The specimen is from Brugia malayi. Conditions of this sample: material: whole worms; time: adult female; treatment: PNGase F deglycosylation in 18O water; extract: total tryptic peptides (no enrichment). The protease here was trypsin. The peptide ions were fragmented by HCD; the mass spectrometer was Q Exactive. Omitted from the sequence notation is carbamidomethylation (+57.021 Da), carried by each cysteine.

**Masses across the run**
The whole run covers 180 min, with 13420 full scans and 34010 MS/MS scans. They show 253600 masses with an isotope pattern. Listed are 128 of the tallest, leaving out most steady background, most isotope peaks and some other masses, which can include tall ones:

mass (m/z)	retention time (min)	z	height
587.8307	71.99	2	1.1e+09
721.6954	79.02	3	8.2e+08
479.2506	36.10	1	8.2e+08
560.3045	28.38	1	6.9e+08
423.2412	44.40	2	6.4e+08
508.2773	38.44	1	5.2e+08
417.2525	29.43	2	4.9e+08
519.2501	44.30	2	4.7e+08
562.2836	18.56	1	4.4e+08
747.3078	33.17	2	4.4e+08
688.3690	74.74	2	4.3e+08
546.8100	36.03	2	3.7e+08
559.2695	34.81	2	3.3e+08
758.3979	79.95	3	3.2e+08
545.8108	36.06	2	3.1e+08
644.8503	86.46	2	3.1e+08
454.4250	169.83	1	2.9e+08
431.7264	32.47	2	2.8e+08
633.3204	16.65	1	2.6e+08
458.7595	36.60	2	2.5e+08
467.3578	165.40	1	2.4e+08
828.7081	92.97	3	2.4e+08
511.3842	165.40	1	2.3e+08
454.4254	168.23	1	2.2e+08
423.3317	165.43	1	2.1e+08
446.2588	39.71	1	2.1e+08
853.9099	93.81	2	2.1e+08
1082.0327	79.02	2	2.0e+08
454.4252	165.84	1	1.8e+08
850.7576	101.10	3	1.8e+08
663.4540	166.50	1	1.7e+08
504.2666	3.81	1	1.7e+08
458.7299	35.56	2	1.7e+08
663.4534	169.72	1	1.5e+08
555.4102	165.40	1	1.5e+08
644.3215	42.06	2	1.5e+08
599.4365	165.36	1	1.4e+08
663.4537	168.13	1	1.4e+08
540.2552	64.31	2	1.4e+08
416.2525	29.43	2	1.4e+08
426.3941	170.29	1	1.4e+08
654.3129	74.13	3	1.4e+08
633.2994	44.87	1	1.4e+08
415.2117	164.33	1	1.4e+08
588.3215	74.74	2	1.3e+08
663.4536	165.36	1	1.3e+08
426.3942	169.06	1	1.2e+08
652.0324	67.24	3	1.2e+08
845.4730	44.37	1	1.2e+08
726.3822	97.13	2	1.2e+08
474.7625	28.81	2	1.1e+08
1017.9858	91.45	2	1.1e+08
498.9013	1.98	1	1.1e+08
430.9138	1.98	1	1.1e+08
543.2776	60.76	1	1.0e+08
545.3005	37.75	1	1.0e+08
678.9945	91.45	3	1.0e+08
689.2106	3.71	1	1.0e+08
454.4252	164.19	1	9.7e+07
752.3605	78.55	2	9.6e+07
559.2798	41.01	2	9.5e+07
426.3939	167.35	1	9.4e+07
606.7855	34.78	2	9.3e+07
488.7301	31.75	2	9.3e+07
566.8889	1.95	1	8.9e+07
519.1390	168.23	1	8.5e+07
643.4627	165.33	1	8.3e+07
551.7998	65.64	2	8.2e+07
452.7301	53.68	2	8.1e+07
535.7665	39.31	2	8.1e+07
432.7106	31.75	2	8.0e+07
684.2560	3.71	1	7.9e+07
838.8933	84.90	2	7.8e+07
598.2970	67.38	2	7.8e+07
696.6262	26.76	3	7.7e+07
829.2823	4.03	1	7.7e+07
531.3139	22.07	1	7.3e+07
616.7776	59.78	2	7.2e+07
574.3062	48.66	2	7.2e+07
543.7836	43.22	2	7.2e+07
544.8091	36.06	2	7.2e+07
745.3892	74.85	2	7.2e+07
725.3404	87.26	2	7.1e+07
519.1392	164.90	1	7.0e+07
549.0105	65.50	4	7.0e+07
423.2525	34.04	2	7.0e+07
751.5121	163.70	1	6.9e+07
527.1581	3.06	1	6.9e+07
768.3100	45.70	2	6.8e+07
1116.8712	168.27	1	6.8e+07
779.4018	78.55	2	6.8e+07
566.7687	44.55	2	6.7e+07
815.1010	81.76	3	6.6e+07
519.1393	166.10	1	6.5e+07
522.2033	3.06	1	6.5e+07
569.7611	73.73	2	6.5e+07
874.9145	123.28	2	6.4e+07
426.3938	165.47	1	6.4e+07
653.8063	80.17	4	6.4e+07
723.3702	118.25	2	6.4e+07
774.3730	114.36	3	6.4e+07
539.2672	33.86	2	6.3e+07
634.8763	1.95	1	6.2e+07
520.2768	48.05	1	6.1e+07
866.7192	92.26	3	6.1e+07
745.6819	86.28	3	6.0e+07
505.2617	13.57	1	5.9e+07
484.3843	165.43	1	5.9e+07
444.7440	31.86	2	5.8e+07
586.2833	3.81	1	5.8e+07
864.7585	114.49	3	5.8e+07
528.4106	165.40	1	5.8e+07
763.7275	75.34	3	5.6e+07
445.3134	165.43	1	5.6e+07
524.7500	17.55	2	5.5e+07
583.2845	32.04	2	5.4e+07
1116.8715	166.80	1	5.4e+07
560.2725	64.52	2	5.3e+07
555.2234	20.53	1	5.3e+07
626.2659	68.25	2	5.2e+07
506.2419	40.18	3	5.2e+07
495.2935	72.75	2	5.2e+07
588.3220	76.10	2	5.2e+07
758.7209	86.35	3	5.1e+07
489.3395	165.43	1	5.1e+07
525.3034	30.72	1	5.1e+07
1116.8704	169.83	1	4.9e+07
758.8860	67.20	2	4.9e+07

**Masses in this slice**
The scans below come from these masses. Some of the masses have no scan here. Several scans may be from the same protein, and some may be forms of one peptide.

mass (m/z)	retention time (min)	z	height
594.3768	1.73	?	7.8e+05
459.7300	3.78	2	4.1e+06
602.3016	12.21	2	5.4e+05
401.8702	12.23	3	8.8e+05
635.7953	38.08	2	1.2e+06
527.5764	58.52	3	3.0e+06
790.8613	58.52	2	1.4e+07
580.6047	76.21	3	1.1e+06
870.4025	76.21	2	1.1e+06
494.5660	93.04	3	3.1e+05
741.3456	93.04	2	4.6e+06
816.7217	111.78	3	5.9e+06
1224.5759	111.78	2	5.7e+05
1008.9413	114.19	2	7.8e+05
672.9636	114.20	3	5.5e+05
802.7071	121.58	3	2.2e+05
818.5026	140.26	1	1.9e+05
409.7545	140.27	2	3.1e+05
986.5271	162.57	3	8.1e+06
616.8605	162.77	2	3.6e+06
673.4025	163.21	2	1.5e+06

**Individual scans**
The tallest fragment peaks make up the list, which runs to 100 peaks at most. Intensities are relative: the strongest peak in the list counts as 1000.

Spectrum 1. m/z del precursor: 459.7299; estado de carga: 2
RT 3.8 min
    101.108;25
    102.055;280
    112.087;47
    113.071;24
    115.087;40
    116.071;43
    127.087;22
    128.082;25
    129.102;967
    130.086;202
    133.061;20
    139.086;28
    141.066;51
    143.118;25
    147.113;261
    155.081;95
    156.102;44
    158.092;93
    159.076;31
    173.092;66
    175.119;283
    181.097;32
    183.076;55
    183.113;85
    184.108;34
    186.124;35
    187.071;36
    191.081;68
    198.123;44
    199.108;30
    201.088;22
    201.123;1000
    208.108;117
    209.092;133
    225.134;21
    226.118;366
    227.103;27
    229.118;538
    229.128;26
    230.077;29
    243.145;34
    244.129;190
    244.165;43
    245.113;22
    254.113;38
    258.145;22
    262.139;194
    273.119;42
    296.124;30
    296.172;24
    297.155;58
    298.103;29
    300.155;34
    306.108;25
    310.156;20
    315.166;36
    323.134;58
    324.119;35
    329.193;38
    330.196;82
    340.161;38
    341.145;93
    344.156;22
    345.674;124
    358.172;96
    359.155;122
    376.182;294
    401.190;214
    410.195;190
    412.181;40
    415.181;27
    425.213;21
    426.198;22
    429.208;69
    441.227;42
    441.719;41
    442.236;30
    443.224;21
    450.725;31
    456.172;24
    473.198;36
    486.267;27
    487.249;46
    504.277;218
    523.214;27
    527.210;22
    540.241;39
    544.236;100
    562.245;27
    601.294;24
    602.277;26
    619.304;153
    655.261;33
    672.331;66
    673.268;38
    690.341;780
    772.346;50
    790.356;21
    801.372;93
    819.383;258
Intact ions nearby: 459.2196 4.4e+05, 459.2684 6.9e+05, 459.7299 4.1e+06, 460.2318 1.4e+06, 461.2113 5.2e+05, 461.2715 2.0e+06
What each peak is: y1 +K (147.11), y2 +D (262.14), y3 +N (376.18), y4 +K (504.28), y5 +D (619.30), y5^2+ (310.16), y6 +A (690.34), y6^2+ (345.67), y7 +E (819.38), y7^2+ (410.20), b2 +VE (229.12), b3 +A (300.16), b4 +D (415.18), b7 +KND (772.35), y1-H2O (129.10), y1-NH3 (130.09), y2-H2O (244.13), y2-NH3 (245.11), y3-H2O (358.17), y3-NH3 (359.16), y4-H2O (486.27), y4-NH3 (487.25), y5-H2O (601.29), y5-NH3 (602.28), y6-H2O (672.33), y7-H2O (801.37), y7-H2O^2+ (401.19), a2 (201.12), precursor-H2O^2+ (450.73), internal AD-CO (159.08), internal EA-CO (173.09), internal EA-H2O (183.08), internal AD (187.07), internal EA (201.09), internal ND (230.08), internal KN (243.15), internal ADK (315.17), internal ADKN (429.21), internal DKND (473.20), K immonium (101.11), E immonium (102.06)
Hits: {"VEADKNDK": 0.99}
Source protein: Heat shock protein 90 (bma-hsp-90, A0A0H5S7Y7)

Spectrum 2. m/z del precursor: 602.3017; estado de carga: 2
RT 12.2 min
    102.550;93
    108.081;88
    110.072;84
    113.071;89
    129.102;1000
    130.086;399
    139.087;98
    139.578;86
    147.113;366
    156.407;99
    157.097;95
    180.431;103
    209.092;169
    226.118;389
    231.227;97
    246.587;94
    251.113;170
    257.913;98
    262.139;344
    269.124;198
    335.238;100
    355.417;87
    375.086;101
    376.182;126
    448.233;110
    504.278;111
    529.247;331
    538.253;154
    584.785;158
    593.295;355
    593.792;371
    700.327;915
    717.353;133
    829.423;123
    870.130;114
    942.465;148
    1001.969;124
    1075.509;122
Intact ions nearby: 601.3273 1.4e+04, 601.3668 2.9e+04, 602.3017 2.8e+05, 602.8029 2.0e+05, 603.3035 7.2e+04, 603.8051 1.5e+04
Against scan 1, the neutral mass is about 285.14 Da heavier. Shared peaks include that scan's y1, y2, y3 and y4. Moved by the same mass: that scan's b4 to 700.33 (b6 here).
What each peak is: y1 +K (147.11), y2 +D (262.14), y3 +N (376.18), y4 +K (504.28), b6 (700.33), b8 +KN (942.47), b9^2+ +D (529.25), y1-H2O (129.10), y1-NH3 (130.09), b2-NH3 (269.12), precursor-H2O^2+ (593.30), precursor-NH3^2+ (593.79)
Hits: {"ERVEADKNDK": 0.90}
Source protein: Heat shock protein 90 (bma-hsp-90, A0A0H5S7Y7)

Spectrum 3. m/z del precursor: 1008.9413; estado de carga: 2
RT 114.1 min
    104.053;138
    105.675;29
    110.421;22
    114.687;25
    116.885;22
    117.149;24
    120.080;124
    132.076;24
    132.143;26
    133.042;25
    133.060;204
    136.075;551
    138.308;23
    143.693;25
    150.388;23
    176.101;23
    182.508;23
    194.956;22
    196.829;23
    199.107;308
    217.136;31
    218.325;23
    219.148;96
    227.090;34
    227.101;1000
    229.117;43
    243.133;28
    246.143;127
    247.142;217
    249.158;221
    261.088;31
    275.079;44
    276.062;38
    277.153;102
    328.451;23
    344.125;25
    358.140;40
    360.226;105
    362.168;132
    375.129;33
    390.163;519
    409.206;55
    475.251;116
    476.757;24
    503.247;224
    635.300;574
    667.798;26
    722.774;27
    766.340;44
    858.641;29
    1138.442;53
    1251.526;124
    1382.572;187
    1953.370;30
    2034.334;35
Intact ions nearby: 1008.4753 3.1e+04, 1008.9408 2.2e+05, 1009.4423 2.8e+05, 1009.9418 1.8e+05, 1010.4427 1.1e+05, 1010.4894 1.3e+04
What each peak is: y1 +N (133.06), y2 +L (246.14), y3 +Y (409.21), y5 +PE (635.30), y6 +M (766.34), b2 +VF (247.14), b3 +I (360.23), b9 (1138.44), b10 +L (1251.53), b11 +M (1382.57), y2-NH3 (229.12), a2 (219.15), internal PE-CO (199.11), internal PE (227.10), internal EL (243.13), internal YL-CO (249.16), internal ME (261.09), internal NC (275.08), internal CD (276.06), internal YL (277.15), internal MPE (358.14), internal MEN (375.13), internal PEY (390.16), internal PEYL (503.25), M immonium (104.05), F immonium (120.08), C(cam) immonium (133.04), Y immonium (136.08)
Hits: {"VFIMENCDELMPEYLN": 0.99}
Source protein: Heat shock protein 90 (bma-hsp-90, A0A0H5S7Y7)

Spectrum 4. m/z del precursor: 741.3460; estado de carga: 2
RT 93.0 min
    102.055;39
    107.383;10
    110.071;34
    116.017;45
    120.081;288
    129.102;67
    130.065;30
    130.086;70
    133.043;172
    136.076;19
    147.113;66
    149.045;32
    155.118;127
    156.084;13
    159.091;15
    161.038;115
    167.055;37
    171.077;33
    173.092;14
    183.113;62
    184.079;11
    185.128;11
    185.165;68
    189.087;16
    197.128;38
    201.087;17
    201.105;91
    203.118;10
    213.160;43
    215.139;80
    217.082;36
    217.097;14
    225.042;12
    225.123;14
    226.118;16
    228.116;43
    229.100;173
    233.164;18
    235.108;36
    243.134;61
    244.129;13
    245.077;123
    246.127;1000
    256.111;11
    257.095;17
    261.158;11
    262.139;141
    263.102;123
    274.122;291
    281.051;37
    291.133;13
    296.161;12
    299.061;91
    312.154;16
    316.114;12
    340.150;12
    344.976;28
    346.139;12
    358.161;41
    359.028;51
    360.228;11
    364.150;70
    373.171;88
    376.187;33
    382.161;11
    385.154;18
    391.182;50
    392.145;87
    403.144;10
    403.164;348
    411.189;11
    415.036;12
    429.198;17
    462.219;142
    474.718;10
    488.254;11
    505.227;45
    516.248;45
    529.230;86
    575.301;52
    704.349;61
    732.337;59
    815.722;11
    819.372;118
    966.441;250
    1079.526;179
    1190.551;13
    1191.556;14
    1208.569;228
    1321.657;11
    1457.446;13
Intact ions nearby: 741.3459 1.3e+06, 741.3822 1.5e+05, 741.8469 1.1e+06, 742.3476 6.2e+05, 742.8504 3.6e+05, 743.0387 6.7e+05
What each peak is: y1 +K (147.11), y2 +D (262.14), y3 +E (391.18), y4 +A (462.22), y5 +I (575.30), y6 +E (704.35), y7 +D (819.37), y8 +F (966.44), y9 +L (1079.53), y10 +E (1208.57), y11 +L (1321.66), b2 +CL (274.12), b3 +E (403.16), b4 +L (516.25), y1-H2O (129.10), y1-NH3 (130.09), y2-H2O (244.13), y3-H2O (373.17), y8-H2O^2+ (474.72), y10-H2O (1190.55), b2-H2O (256.11), b3-H2O (385.15), a1 (133.04), a2 (246.13), a4 (488.25), precursor-H2O^2+ (732.34), internal AE-CO (173.09), internal IA (185.13), internal AE (201.09), internal LE-CO (215.14), internal DE-CO (217.08), internal LE-H2O (225.12), internal LF-CO (233.16), internal FD-CO (235.11), internal LE (243.13), internal DE (245.08), internal LF (261.16), internal FD (263.10), internal AED (316.11), internal DEI-H2O (340.15), internal DEI (358.16), internal LFD (376.19), internal FDE (392.15), internal DEIA (429.20), internal ELFD (505.23), E immonium (102.06), F immonium (120.08), y10-H2O iso1 (1191.56)
Hits: {"CLELFDEIAEDK": 0.99}
Source protein: Heat shock protein 90 (bma-hsp-90, A0A0H5S7Y7)

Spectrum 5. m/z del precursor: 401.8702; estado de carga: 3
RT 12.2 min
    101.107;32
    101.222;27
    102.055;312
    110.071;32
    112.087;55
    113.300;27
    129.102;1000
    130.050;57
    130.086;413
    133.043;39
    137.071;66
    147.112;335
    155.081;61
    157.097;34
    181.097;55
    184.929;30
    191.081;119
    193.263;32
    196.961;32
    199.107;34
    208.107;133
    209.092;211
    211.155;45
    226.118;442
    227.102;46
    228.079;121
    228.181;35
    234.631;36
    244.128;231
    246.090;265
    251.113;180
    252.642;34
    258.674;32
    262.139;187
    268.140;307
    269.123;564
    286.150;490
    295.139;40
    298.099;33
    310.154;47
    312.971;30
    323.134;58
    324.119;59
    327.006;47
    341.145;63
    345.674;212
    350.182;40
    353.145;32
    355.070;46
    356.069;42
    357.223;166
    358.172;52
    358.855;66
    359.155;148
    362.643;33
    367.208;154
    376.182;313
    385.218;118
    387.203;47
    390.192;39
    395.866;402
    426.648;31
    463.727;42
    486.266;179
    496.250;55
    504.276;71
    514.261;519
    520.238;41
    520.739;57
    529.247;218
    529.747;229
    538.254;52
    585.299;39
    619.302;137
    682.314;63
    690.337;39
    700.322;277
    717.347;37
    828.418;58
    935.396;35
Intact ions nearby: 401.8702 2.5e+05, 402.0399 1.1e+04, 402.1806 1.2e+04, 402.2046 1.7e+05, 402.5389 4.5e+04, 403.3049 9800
Same neutral mass as scan 2, in a different charge state and at about the same time. Recurring here: that scan's b6, b9^2+, y1, y2, y3 and y4.
What each peak is: y1 +K (147.11), y2 +D (262.14), y3 +N (376.18), y4 +K (504.28), y4^2+ (252.64), y5 +D (619.30), y5^2+ (310.15), y6 +A (690.34), y6^2+ (345.67), y9^3+ +RVE (358.86), b2 +ER (286.15), b3 +V (385.22), b4 +E (514.26), b5 +A (585.30), b6 +D (700.32), b7 +K (828.42), b9^2+ +ND (529.25), y1-H2O (129.10), y1-NH3 (130.09), y2-H2O (244.13), y3-H2O (358.17), y3-NH3 (359.16), y4-H2O (486.27), b2-H2O (268.14), b2-NH3 (269.12), b3-H2O (367.21), b4-H2O (496.25), b6-H2O (682.31), b9-H2O^2+ (520.24), b9-NH3^2+ (520.74), a1 (102.06), a3 (357.22), precursor-H2O^3+ (395.87), K immonium (101.11), R-NH3 immonium (112.09), b9^2+ iso1 (529.75)
Hits: {"ERVEADKNDK": 0.99}
Source protein: Heat shock protein 90 (bma-hsp-90, A0A0H5S7Y7)

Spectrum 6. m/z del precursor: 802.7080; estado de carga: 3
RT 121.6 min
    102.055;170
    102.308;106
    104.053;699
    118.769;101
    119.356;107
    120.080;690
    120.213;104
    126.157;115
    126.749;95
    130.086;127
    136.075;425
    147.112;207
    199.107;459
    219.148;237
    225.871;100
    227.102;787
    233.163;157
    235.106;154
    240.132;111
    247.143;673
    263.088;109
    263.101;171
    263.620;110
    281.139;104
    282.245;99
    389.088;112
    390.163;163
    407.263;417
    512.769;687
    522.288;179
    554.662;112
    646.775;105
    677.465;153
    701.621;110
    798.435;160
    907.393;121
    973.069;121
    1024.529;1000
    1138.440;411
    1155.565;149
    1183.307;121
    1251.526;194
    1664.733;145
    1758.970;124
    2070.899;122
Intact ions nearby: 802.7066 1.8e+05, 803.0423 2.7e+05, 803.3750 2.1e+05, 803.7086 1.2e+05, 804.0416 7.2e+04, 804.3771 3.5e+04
Relative to scan 3, the neutral mass is about 389.23 Da heavier. Recurring here: scan 3's b2, b9 and b10. Shifted by that mass: scan 3's y1 to 522.29 (y4 here), y3 to 798.44 (y6 here), y5 to 1024.53 (y8 here), y6 to 1155.57 (y9 here).
What each peak is: y1 +K (147.11), y3 +FI (407.26), y4 +N[Deamidated] (522.29), y6 +YL (798.44), y8 +PE (1024.53), y8^2+ (512.77), y9 +M (1155.57), b2 +VF (247.14), b9 (1138.44), b10 +L (1251.53), y1-NH3 (130.09), a2 (219.15), internal PE-CO (199.11), internal PE (227.10), internal N[Deamidated]F-CO (235.11), internal N[Deamidated]F (263.10), internal PEY (390.16), E immonium (102.06), M immonium (104.05), F immonium (120.08), Y immonium (136.08)
Hits: {"VFIMENCDELMPEYLN[Deamidated]FIK": 0.90}
Source protein: Heat shock protein 90 (bma-hsp-90, A0A0H5S7Y7)

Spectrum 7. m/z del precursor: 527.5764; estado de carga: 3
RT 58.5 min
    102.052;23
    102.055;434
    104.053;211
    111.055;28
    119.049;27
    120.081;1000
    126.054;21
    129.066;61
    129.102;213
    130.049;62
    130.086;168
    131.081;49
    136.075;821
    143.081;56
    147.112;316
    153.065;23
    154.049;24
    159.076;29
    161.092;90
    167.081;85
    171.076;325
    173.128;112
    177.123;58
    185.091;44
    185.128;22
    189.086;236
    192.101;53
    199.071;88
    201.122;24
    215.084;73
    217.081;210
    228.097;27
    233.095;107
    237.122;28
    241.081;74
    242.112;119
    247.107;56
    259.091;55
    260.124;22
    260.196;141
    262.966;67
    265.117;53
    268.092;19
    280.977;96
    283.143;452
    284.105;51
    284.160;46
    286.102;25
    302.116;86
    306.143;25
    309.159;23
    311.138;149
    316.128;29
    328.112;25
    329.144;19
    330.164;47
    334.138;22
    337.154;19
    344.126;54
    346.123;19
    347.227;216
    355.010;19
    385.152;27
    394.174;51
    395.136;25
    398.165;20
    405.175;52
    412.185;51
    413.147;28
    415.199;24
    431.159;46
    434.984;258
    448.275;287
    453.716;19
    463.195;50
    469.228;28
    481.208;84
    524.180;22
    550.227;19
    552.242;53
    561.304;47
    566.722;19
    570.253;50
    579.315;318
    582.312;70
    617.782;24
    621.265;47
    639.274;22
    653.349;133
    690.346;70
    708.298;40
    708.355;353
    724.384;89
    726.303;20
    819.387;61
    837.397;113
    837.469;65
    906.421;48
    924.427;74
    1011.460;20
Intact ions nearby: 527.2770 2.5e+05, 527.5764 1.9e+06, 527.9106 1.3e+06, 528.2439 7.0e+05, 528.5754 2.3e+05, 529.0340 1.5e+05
What each peak is: y1 +K (147.11), y2 +L (260.20), y3 +S (347.23), y4 +T (448.28), y5 +M (579.32), y6 +E (708.36), y7 +E (837.40), y8 +S (924.43), y9 +S (1011.46), b2 +FY (311.14), b3 +T (412.19), b5 +SA (570.25), y1-H2O (129.10), y1-NH3 (130.09), y5-H2O (561.30), y6-H2O (690.35), y7-H2O (819.39), y8-H2O (906.42), y8-H2O^2+ (453.72), b3-H2O (394.17), b4-H2O (481.21), b5-H2O (552.24), b6-H2O (639.27), b7-H2O (726.30), a2 (283.14), internal SA-CO (131.08), internal SA (159.08), internal TS-CO (161.09), internal TS-H2O (171.08), internal SL-CO (173.13), internal TS (189.09), internal SE-H2O (199.07), internal SL (201.12), internal MT-H2O (215.08), internal SE (217.08), internal MT (233.10), internal YT-CO (237.12), internal EE-H2O (241.08), internal TSA-H2O (242.11), internal YT-H2O (247.11), internal EE (259.09), internal TSA (260.12), internal YT (265.12), internal SEE-H2O (328.11), internal SEE (346.12), E immonium (102.06), M immonium (104.05), F immonium (120.08), Y immonium (136.08)
Hits: {"FYTSASSEEMTSLK": 0.99}
Source protein: Heat shock protein 90 (bma-hsp-90, A0A0H5S7Y7)

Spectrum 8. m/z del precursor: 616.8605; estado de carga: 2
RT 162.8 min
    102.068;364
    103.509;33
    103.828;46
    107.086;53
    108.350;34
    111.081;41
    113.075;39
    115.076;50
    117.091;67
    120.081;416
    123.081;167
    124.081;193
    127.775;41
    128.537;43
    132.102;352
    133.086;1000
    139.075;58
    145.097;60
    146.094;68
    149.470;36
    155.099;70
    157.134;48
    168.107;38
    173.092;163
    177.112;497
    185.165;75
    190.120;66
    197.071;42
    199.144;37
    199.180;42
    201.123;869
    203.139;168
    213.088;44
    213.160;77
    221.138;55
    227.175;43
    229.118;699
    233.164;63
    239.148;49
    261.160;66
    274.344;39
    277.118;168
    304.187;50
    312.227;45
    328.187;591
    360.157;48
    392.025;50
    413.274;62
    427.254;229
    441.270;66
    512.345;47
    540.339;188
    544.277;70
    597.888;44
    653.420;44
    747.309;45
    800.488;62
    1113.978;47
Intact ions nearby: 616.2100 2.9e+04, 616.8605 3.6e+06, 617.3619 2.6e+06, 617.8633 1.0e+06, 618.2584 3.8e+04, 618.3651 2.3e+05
What each peak is: y1 +L (132.10), y2 +A (203.14), y3 +T (304.19), b2 +DL (229.12), b3 +V (328.19), b4 +V (427.25), b5 +L (540.34), b6 +L (653.42), b7 +F (800.49), a2 (201.12), a5 (512.35), internal TA-CO (145.10), internal TA (173.09), internal LV-CO (185.17), internal VV (199.14), internal LL-CO (199.18), internal LV (213.16), internal LL (227.18), internal LF-CO (233.16), internal LF (261.16), internal FE (277.12), internal LVV (312.23), F immonium (120.08)
Hits: {"DLVVLLFETAL": 0.99}
Source protein: Heat shock protein 90 (bma-hsp-90, A0A0H5S7Y7)

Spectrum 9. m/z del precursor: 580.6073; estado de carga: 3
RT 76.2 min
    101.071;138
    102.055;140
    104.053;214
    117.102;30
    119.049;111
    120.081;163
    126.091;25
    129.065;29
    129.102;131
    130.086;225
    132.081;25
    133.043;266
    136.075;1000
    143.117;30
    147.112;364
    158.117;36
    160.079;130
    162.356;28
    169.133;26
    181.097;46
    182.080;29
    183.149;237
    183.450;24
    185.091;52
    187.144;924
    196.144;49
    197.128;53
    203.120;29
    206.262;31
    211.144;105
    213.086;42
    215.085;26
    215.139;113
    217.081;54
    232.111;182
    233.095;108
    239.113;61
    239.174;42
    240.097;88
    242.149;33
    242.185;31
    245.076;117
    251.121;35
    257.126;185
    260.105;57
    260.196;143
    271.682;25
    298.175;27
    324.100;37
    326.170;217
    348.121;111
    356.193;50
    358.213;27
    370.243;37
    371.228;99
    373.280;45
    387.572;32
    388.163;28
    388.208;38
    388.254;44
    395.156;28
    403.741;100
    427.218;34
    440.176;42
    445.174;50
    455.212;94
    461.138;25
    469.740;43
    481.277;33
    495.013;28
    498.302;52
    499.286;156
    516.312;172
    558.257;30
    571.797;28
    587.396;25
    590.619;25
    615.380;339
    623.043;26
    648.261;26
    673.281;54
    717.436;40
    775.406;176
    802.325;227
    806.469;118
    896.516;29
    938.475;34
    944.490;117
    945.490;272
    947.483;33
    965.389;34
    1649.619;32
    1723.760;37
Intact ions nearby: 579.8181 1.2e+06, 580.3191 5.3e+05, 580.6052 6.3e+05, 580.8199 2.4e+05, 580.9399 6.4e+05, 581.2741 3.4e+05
What each peak is: y1 +K (147.11), y2 +L (260.20), y3 +Q (388.25), y4 +Q (516.31), y5 +V (615.38), y6 +C (775.41), y6^2+ (388.21), y7 +Y (938.48), y7^2+ (469.74), b2 +MT (233.10), b3 +D (348.12), b4 +P (445.17), b5 +I (558.26), b6 +D (673.28), b7 +E (802.33), b8 +Y (965.39), y1-H2O (129.10), y1-NH3 (130.09), y2-H2O (242.19), y3-H2O (370.24), y3-NH3 (371.23), y4-H2O (498.30), y4-NH3 (499.29), b2-H2O (215.09), internal DPI (326.17), internal VQQ (356.19), internal CVQ (388.16), internal TDPI (427.22), internal PIDE (455.21), Q immonium (101.07), E immonium (102.06), M immonium (104.05), C(cam) immonium (133.04), Y immonium (136.08)
Hits: {"MTDPIDEYCVQQLK": 0.90}
Source protein: Heat shock protein 90 (bma-hsp-90, A0A0H5S7Y7)

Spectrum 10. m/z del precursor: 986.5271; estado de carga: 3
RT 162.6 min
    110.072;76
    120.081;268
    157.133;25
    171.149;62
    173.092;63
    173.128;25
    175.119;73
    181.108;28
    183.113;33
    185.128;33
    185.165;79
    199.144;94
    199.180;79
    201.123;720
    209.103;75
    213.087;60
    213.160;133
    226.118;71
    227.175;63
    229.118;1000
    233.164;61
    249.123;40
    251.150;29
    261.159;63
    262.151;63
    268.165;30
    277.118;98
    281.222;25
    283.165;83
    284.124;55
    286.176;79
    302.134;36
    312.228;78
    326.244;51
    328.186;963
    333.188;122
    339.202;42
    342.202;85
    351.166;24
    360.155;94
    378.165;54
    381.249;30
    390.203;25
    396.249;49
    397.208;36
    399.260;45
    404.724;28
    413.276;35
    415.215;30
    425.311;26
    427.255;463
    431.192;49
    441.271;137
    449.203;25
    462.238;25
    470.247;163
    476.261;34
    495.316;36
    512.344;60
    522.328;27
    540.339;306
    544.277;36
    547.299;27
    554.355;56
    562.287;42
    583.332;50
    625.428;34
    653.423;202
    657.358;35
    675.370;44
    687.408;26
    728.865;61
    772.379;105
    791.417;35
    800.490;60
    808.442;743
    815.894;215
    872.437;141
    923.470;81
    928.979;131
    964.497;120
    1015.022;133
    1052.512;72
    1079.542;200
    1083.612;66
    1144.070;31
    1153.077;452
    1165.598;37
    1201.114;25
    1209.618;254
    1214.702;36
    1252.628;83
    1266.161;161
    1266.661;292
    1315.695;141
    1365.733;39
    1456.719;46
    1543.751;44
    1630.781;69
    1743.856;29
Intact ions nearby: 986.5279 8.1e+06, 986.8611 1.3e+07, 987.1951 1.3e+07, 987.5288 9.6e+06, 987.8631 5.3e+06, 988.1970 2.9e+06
Against scan 8, this peptide measures about 1724.85 Da heavier. The peaks in common include scan 8's b2, b3, b4, b5, b6 and b7.
What each peak is: y1 +R (175.12), y2 +S (262.15), y3 +A (333.19), y4 +H (470.25), y5 +L (583.33), y7 +PQ (808.44), y7^2+ (404.72), y8 +D (923.47), y8^2+ (462.24), y9 +E (1052.51), y10 +L (1165.60), y11 +S (1252.63), y13 +GF (1456.72), y13^2+ (728.87), y14 +S (1543.75), y14^2+ (772.38), y15 +S (1630.78), y15^2+ (815.89), y16 +L (1743.86), y16^2+ (872.44), y17^2+ +L (928.98), y18^2+ +A (964.50), y19^2+ +T (1015.02), y20^2+ +E (1079.54), y21^2+ +F (1153.08), y22^2+ +L (1209.62), y23^2+ +L (1266.16), y24^2+ +V (1315.70), b2 +DL (229.12), b3 +V (328.19), b4 +V (427.26), b5 +L (540.34), b6 +L (653.42), b7 +F (800.49), b11 (1214.70), y5-H2O^2+ (283.17), y7-NH3 (791.42), y21-H2O^2+ (1144.07), y22-NH3^2+ (1201.11), b5-H2O (522.33), b10-H2O (1083.61), a2 (201.12), a4 (399.26), a5 (512.34), a6 (625.43), internal AL-CO (157.13), internal VV-CO (171.15), internal TA (173.09), internal HA-CO (181.11), internal AL (185.13), internal LV-CO (185.17), internal VV (199.14), internal LL-CO (199.18), internal HA (209.10), internal DP (213.09), internal LV (213.16), internal PQ (226.12), internal LL (227.18), internal LF-CO (233.16), internal FE-CO (249.12), internal LH (251.15), internal LF (261.16), internal TAL-H2O (268.17), internal FE (277.12), internal ETA-H2O (284.12), internal TAL (286.18), internal ETA (302.13), internal LVV (312.23), internal VLL (326.24), internal PQL (339.20), internal FET-H2O (360.16), internal FET (378.17), internal LFE (390.20), internal LVVL (425.31), internal FETA (449.20), internal PQLH (476.26), internal PQLHA (547.30), H immonium (110.07), F immonium (120.08), y23^2+ iso1 (1266.66)
Hits: {"DLVVLLFETALLSSGFSLEDPQLHASR": 0.99}
Source protein: Heat shock protein 90 (bma-hsp-90, A0A0H5S7Y7)

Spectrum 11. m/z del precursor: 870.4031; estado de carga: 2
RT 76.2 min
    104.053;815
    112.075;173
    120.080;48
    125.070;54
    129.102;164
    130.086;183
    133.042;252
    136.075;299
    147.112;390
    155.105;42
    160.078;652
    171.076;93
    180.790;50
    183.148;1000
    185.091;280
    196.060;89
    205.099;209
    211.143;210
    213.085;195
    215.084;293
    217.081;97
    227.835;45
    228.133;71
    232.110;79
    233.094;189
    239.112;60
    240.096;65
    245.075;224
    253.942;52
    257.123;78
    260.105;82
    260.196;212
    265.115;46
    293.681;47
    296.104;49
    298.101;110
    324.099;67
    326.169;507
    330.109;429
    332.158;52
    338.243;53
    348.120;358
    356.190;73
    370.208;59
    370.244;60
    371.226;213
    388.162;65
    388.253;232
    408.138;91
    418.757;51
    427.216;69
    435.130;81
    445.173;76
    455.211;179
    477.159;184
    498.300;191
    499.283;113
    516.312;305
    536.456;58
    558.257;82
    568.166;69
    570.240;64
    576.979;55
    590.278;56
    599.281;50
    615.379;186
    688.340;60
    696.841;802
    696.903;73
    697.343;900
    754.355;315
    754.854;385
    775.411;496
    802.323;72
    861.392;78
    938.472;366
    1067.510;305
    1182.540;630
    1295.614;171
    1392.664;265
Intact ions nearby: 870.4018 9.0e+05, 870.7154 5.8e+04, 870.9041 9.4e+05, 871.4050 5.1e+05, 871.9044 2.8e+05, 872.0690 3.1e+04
The same neutral mass as scan 9, in a different charge state and at about the same time. Shared peaks include that scan's b7, y1, y2, y3, y4, y5, y6 and y7.
What each peak is: y1 +K (147.11), y2 +L (260.20), y3 +Q (388.25), y4 +Q (516.31), y5 +V (615.38), y6 +C (775.41), y7 +Y (938.47), y8 +E (1067.51), y9 +D (1182.54), y10 +I (1295.61), y11 +P (1392.66), y11^2+ (696.84), y12^2+ +D (754.36), b2 +MT (233.09), b3 +D (348.12), b4 +P (445.17), b5 +I (558.26), b7 +DE (802.32), y1-H2O (129.10), y1-NH3 (130.09), y3-H2O (370.24), y3-NH3 (371.23), y4-H2O (498.30), y4-NH3 (499.28), b2-H2O (215.08), b3-H2O (330.11), a2 (205.10), precursor-H2O^2+ (861.39), internal PI-CO (183.15), internal DP-CO (185.09), internal PI (211.14), internal DP (213.09), internal TD (217.08), internal VQ (228.13), internal CV-CO (232.11), internal DE (245.08), internal QQ (257.12), internal CV (260.11), internal YC-CO (296.10), internal YC (324.10), internal DPI (326.17), internal VQQ (356.19), internal QQL (370.21), internal CVQ (388.16), internal DEY (408.14), internal TDPI (427.22), internal PIDE (455.21), internal DEYC (568.17), M immonium (104.05), C(cam) immonium (133.04), Y immonium (136.08), y11^2+ iso1 (697.34), y12^2+ iso1 (754.85)
Hits: {"MTDPIDEYCVQQLK": 0.99}
Source protein: Heat shock protein 90 (bma-hsp-90, A0A0H5S7Y7)

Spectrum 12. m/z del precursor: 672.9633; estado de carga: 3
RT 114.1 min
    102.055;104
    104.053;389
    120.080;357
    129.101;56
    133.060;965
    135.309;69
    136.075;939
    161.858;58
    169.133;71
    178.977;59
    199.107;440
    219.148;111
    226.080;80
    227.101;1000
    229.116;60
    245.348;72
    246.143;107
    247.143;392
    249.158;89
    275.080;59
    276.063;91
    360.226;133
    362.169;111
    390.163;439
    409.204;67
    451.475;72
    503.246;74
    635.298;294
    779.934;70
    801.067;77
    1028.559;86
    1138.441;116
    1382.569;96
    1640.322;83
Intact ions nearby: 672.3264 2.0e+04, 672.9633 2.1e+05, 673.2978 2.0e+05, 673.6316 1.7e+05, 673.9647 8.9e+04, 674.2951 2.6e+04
The same neutral mass as scan 3, in a different charge state and at about the same time. The peaks in common include scan 3's b2, b3, b9, b11, y1, y2, y3 and y5.
What each peak is: y1 +N (133.06), y2 +L (246.14), y3 +Y (409.20), y5 +PE (635.30), b2 +VF (247.14), b3 +I (360.23), b9 (1138.44), b11 +LM (1382.57), y2-NH3 (229.12), a2 (219.15), internal PE-CO (199.11), internal PE (227.10), internal NC (275.08), internal CD (276.06), internal PEY (390.16), internal PEYL (503.25), E immonium (102.06), M immonium (104.05), F immonium (120.08), Y immonium (136.08)
Hits: {"VFIMENCDELMPEYLN": 0.90}
Source protein: Heat shock protein 90 (bma-hsp-90, A0A0H5S7Y7)

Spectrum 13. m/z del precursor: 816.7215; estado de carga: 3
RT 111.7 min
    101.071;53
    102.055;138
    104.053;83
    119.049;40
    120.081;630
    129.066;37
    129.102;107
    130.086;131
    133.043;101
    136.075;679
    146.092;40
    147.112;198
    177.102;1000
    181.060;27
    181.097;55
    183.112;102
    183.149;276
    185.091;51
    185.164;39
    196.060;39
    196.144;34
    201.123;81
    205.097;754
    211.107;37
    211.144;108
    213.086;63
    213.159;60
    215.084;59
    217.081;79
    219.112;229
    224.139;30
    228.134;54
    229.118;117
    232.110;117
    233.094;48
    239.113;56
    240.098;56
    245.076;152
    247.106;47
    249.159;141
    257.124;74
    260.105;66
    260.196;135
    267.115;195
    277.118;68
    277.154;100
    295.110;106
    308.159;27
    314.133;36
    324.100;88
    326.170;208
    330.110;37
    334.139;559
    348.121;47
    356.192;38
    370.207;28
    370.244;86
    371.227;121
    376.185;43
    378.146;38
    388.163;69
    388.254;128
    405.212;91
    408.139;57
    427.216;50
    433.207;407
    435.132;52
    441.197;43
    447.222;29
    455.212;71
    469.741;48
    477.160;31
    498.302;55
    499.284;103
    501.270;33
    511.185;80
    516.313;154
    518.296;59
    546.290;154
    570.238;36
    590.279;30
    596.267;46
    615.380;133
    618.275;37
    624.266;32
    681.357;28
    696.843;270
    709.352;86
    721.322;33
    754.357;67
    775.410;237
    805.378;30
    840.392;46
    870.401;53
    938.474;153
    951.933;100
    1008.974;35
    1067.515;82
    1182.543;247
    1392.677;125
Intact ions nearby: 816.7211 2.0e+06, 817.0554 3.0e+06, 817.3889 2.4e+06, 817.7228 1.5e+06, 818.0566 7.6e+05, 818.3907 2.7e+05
Against scan 9, the neutral mass is about 708.34 Da heavier. Recurring here: that scan's y1, y2, y3, y4, y5, y6, y7 and y7^2+.
What each peak is: y1 +K (147.11), y2 +L (260.20), y3 +Q (388.25), y4 +Q (516.31), y5 +V (615.38), y6 +C (775.41), y7 +Y (938.47), y7^2+ (469.74), y8 +E (1067.52), y9 +D (1182.54), y11 +PI (1392.68), y11^2+ (696.84), y12^2+ +D (754.36), y14^2+ +MT (870.40), y15^2+ +Y (951.93), b2 +GF (205.10), b3 +E (334.14), b4 +V (433.21), b5 +I (546.29), b6 +Y (709.35), b7 +M (840.39), y1-H2O (129.10), y1-NH3 (130.09), y3-H2O (370.24), y3-NH3 (371.23), y4-H2O (498.30), y4-NH3 (499.28), a2 (177.10), a4 (405.21), a5 (518.30), a6 (681.36), internal PI-CO (183.15), internal DP-CO (185.09), internal VI-CO (185.16), internal EV-CO (201.12), internal EV-H2O (211.11), internal PI (211.14), internal DP (213.09), internal VI (213.16), internal MT-H2O (215.08), internal TD (217.08), internal VQ (228.13), internal EV (229.12), internal CV-CO (232.11), internal MT (233.09), internal DE (245.08), internal IY-CO (249.16), internal QQ (257.12), internal CV (260.11), internal YM-CO (267.12), internal FE (277.12), internal IY (277.15), internal YM (295.11), internal TDP (314.13), internal YC (324.10), internal DPI (326.17), internal MTD-H2O (330.11), internal MTD (348.12), internal VQQ (356.19), internal QQL (370.21), internal FEV (376.19), internal CVQ (388.16), internal DEY (408.14), internal TDPI (427.22), internal DPID (441.20), internal PIDE (455.21), internal YMTD (511.19), internal PIDEY (618.28), Q immonium (101.07), E immonium (102.06), M immonium (104.05), F immonium (120.08), C(cam) immonium (133.04), Y immonium (136.08)
Hits: {"GFEVIYMTDPIDEYCVQQLK": 0.99}
Source protein: Heat shock protein 90 (bma-hsp-90, A0A0H5S7Y7)

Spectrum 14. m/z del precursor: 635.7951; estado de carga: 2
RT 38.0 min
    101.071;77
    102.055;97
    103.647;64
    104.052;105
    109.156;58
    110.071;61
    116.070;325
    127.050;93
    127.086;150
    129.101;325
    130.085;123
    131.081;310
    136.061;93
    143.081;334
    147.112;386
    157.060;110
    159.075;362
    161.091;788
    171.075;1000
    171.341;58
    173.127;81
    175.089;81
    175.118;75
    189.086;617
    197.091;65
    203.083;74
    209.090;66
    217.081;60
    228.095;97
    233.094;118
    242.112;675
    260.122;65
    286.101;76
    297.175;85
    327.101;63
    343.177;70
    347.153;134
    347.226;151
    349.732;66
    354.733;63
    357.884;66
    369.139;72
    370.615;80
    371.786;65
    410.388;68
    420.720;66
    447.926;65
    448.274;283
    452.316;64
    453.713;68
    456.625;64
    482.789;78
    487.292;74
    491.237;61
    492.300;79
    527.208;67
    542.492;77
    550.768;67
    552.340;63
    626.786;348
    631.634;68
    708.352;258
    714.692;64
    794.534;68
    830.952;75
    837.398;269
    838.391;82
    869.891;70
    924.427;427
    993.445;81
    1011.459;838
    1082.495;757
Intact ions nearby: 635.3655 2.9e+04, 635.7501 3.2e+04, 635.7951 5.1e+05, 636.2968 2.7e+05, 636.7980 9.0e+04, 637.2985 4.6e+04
Compared with scan 7, this peptide measures about 310.13 Da lighter. The peaks in common include scan 7's y1, y3, y4, y6, y7, y8 and y9. Moved by the same mass: scan 7's b5 to 260.12 (b3 here).
What each peak is: y1 +K (147.11), y3 +SL (347.23), y4 +T (448.27), y6 +EM (708.35), y7 +E (837.40), y8 +S (924.43), y9 +S (1011.46), y10 +A (1082.50), b2 +TS (189.09), b3 +A (260.12), b4 +S (347.15), y1-H2O (129.10), y1-NH3 (130.09), y8-H2O^2+ (453.71), y9-H2O (993.45), b2-H2O (171.08), b3-H2O (242.11), a2 (161.09), precursor-H2O^2+ (626.79), internal SA-CO (131.08), internal SA (159.08), internal SE (217.08), internal MT (233.09), E immonium (102.06), M immonium (104.05)
Hits: {"TSASSEEMTSLK": 0.99}
Source protein: Heat shock protein 90 (bma-hsp-90, A0A0H5S7Y7)

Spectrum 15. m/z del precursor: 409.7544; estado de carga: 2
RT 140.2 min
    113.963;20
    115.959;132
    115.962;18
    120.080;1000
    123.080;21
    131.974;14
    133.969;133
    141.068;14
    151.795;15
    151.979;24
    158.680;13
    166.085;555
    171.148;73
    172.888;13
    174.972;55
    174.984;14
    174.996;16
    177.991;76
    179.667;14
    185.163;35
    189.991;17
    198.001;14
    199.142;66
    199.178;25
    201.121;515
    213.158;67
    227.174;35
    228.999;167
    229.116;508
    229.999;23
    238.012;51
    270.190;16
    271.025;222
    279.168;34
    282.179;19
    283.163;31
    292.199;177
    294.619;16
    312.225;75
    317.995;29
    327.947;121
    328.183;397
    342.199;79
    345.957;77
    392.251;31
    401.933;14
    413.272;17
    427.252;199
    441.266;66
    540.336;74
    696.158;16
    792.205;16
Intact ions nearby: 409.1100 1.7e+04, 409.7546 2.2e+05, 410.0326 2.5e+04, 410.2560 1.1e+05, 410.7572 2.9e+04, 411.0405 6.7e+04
Relative to scan 8, this peptide measures about 414.21 Da lighter. The peaks in common include scan 8's b2, b3, b4 and b5.
What each peak is: y1 +F (166.09), y2 +L (279.17), y3 +L (392.25), b2 +DL (229.12), b3 +V (328.18), b4 +V (427.25), b5 +L (540.34), a2 (201.12), internal VV-CO (171.15), internal LV-CO (185.16), internal VV (199.14), internal LL-CO (199.18), internal LV (213.16), internal LL (227.17), internal LVV (312.23), F immonium (120.08)
Hits: {"DLVVLLF": 0.90}
Source protein: Heat shock protein 90 (bma-hsp-90, A0A0H5S7Y7)

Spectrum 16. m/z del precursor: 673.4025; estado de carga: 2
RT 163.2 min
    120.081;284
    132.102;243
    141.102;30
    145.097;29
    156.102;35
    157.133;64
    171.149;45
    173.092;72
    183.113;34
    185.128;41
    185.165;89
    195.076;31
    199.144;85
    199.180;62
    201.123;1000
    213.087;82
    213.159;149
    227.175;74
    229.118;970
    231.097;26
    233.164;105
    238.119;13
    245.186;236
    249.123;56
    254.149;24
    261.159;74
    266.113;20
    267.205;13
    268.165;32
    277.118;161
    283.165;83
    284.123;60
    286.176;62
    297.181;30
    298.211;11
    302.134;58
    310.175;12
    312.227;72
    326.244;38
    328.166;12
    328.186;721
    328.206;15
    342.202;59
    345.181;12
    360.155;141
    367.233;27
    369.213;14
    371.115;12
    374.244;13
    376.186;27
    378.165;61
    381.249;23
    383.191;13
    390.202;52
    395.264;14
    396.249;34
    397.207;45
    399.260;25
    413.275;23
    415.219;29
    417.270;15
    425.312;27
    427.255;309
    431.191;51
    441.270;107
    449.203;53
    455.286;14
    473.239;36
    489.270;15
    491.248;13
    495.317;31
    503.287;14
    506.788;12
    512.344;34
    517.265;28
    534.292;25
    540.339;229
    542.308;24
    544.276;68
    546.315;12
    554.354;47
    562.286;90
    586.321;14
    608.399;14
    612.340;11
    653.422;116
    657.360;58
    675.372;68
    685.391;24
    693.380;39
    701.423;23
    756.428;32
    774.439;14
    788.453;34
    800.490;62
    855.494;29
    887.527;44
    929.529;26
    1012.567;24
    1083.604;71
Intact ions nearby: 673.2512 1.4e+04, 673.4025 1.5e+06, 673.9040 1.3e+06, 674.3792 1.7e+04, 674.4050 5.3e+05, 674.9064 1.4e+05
Relative to scan 8, the neutral mass is about 113.08 Da heavier. The peaks in common include scan 8's b2, b3, b4, b5, b6, b7 and y1. Moved by the same mass: that scan's y3 to 417.27 (y4 here).
What each peak is: y1 +L (132.10), y2 +L (245.19), y4 +TA (417.27), y5 +E (546.32), y6 +F (693.38), b2 +DL (229.12), b3 +V (328.19), b4 +V (427.26), b5 +L (540.34), b6 +L (653.42), b7 +F (800.49), b8 +E (929.53), y2-H2O (227.18), y3-H2O (298.21), y4-H2O (399.26), y6-H2O (675.37), y7-H2O (788.45), b3-H2O (310.18), b9-H2O (1012.57), b10-H2O (1083.60), a2 (201.12), a5 (512.34), internal TA-CO (145.10), internal AL-CO (157.13), internal VV-CO (171.15), internal TA (173.09), internal AL (185.13), internal LV-CO (185.17), internal VV (199.14), internal ET-H2O (213.09), internal LV (213.16), internal ET (231.10), internal LF-CO (233.16), internal FE-CO (249.12), internal LF (261.16), internal TAL-H2O (268.17), internal FE (277.12), internal ETA-H2O (284.12), internal TAL (286.18), internal ETA (302.13), internal LVV (312.23), internal VLL (326.24), internal FET-H2O (360.16), internal LLF (374.24), internal FET (378.17), internal LFE (390.20), internal ETAL (415.22), internal LVVL (425.31), internal FETA (449.20), internal LFET (491.25), internal LLFE (503.29), F immonium (120.08)
Hits: {"DLVVLLFETALL": 0.99}
Source protein: Heat shock protein 90 (bma-hsp-90, A0A0H5S7Y7)

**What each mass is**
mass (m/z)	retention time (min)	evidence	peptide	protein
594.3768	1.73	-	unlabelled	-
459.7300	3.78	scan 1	VEADKNDK	bma-hsp-90
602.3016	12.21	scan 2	ERVEADKNDK	bma-hsp-90
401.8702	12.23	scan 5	ERVEADKNDK	bma-hsp-90
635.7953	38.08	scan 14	TSASSEEMTSLK	bma-hsp-90
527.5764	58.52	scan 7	FYTSASSEEMTSLK	bma-hsp-90
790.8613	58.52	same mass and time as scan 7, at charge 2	FYTSASSEEMTSLK	bma-hsp-90
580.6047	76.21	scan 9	MTDPIDEYCVQQLK	bma-hsp-90
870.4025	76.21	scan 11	MTDPIDEYCVQQLK	bma-hsp-90
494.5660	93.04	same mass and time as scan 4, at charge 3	CLELFDEIAEDK	bma-hsp-90
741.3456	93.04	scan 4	CLELFDEIAEDK	bma-hsp-90
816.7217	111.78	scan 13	GFEVIYMTDPIDEYCVQQLK	bma-hsp-90
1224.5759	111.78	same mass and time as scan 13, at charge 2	GFEVIYMTDPIDEYCVQQLK	bma-hsp-90
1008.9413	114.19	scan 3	VFIMENCDELMPEYLN	bma-hsp-90
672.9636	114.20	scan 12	VFIMENCDELMPEYLN	bma-hsp-90
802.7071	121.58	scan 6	VFIMENCDELMPEYLN[Deamidated]FIK	bma-hsp-90
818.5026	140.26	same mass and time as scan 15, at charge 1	DLVVLLF	bma-hsp-90
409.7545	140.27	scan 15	DLVVLLF	bma-hsp-90
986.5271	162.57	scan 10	DLVVLLFETALLSSGFSLEDPQLHASR	bma-hsp-90
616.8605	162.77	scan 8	DLVVLLFETAL	bma-hsp-90
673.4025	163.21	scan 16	DLVVLLFETALL	bma-hsp-90

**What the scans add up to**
- Scans 1, 2, 3, 4, 5, 6, 7, 8, 9, 10, 11, 12, 13, 14, 15 and 16: 13 peptides of Heat shock protein 90 (bma-hsp-90, A0A0H5S7Y7). These scans cover residues 350-368, 402-413, 447-460, 497-516, 630-639 and 643-669 of its 717 residues.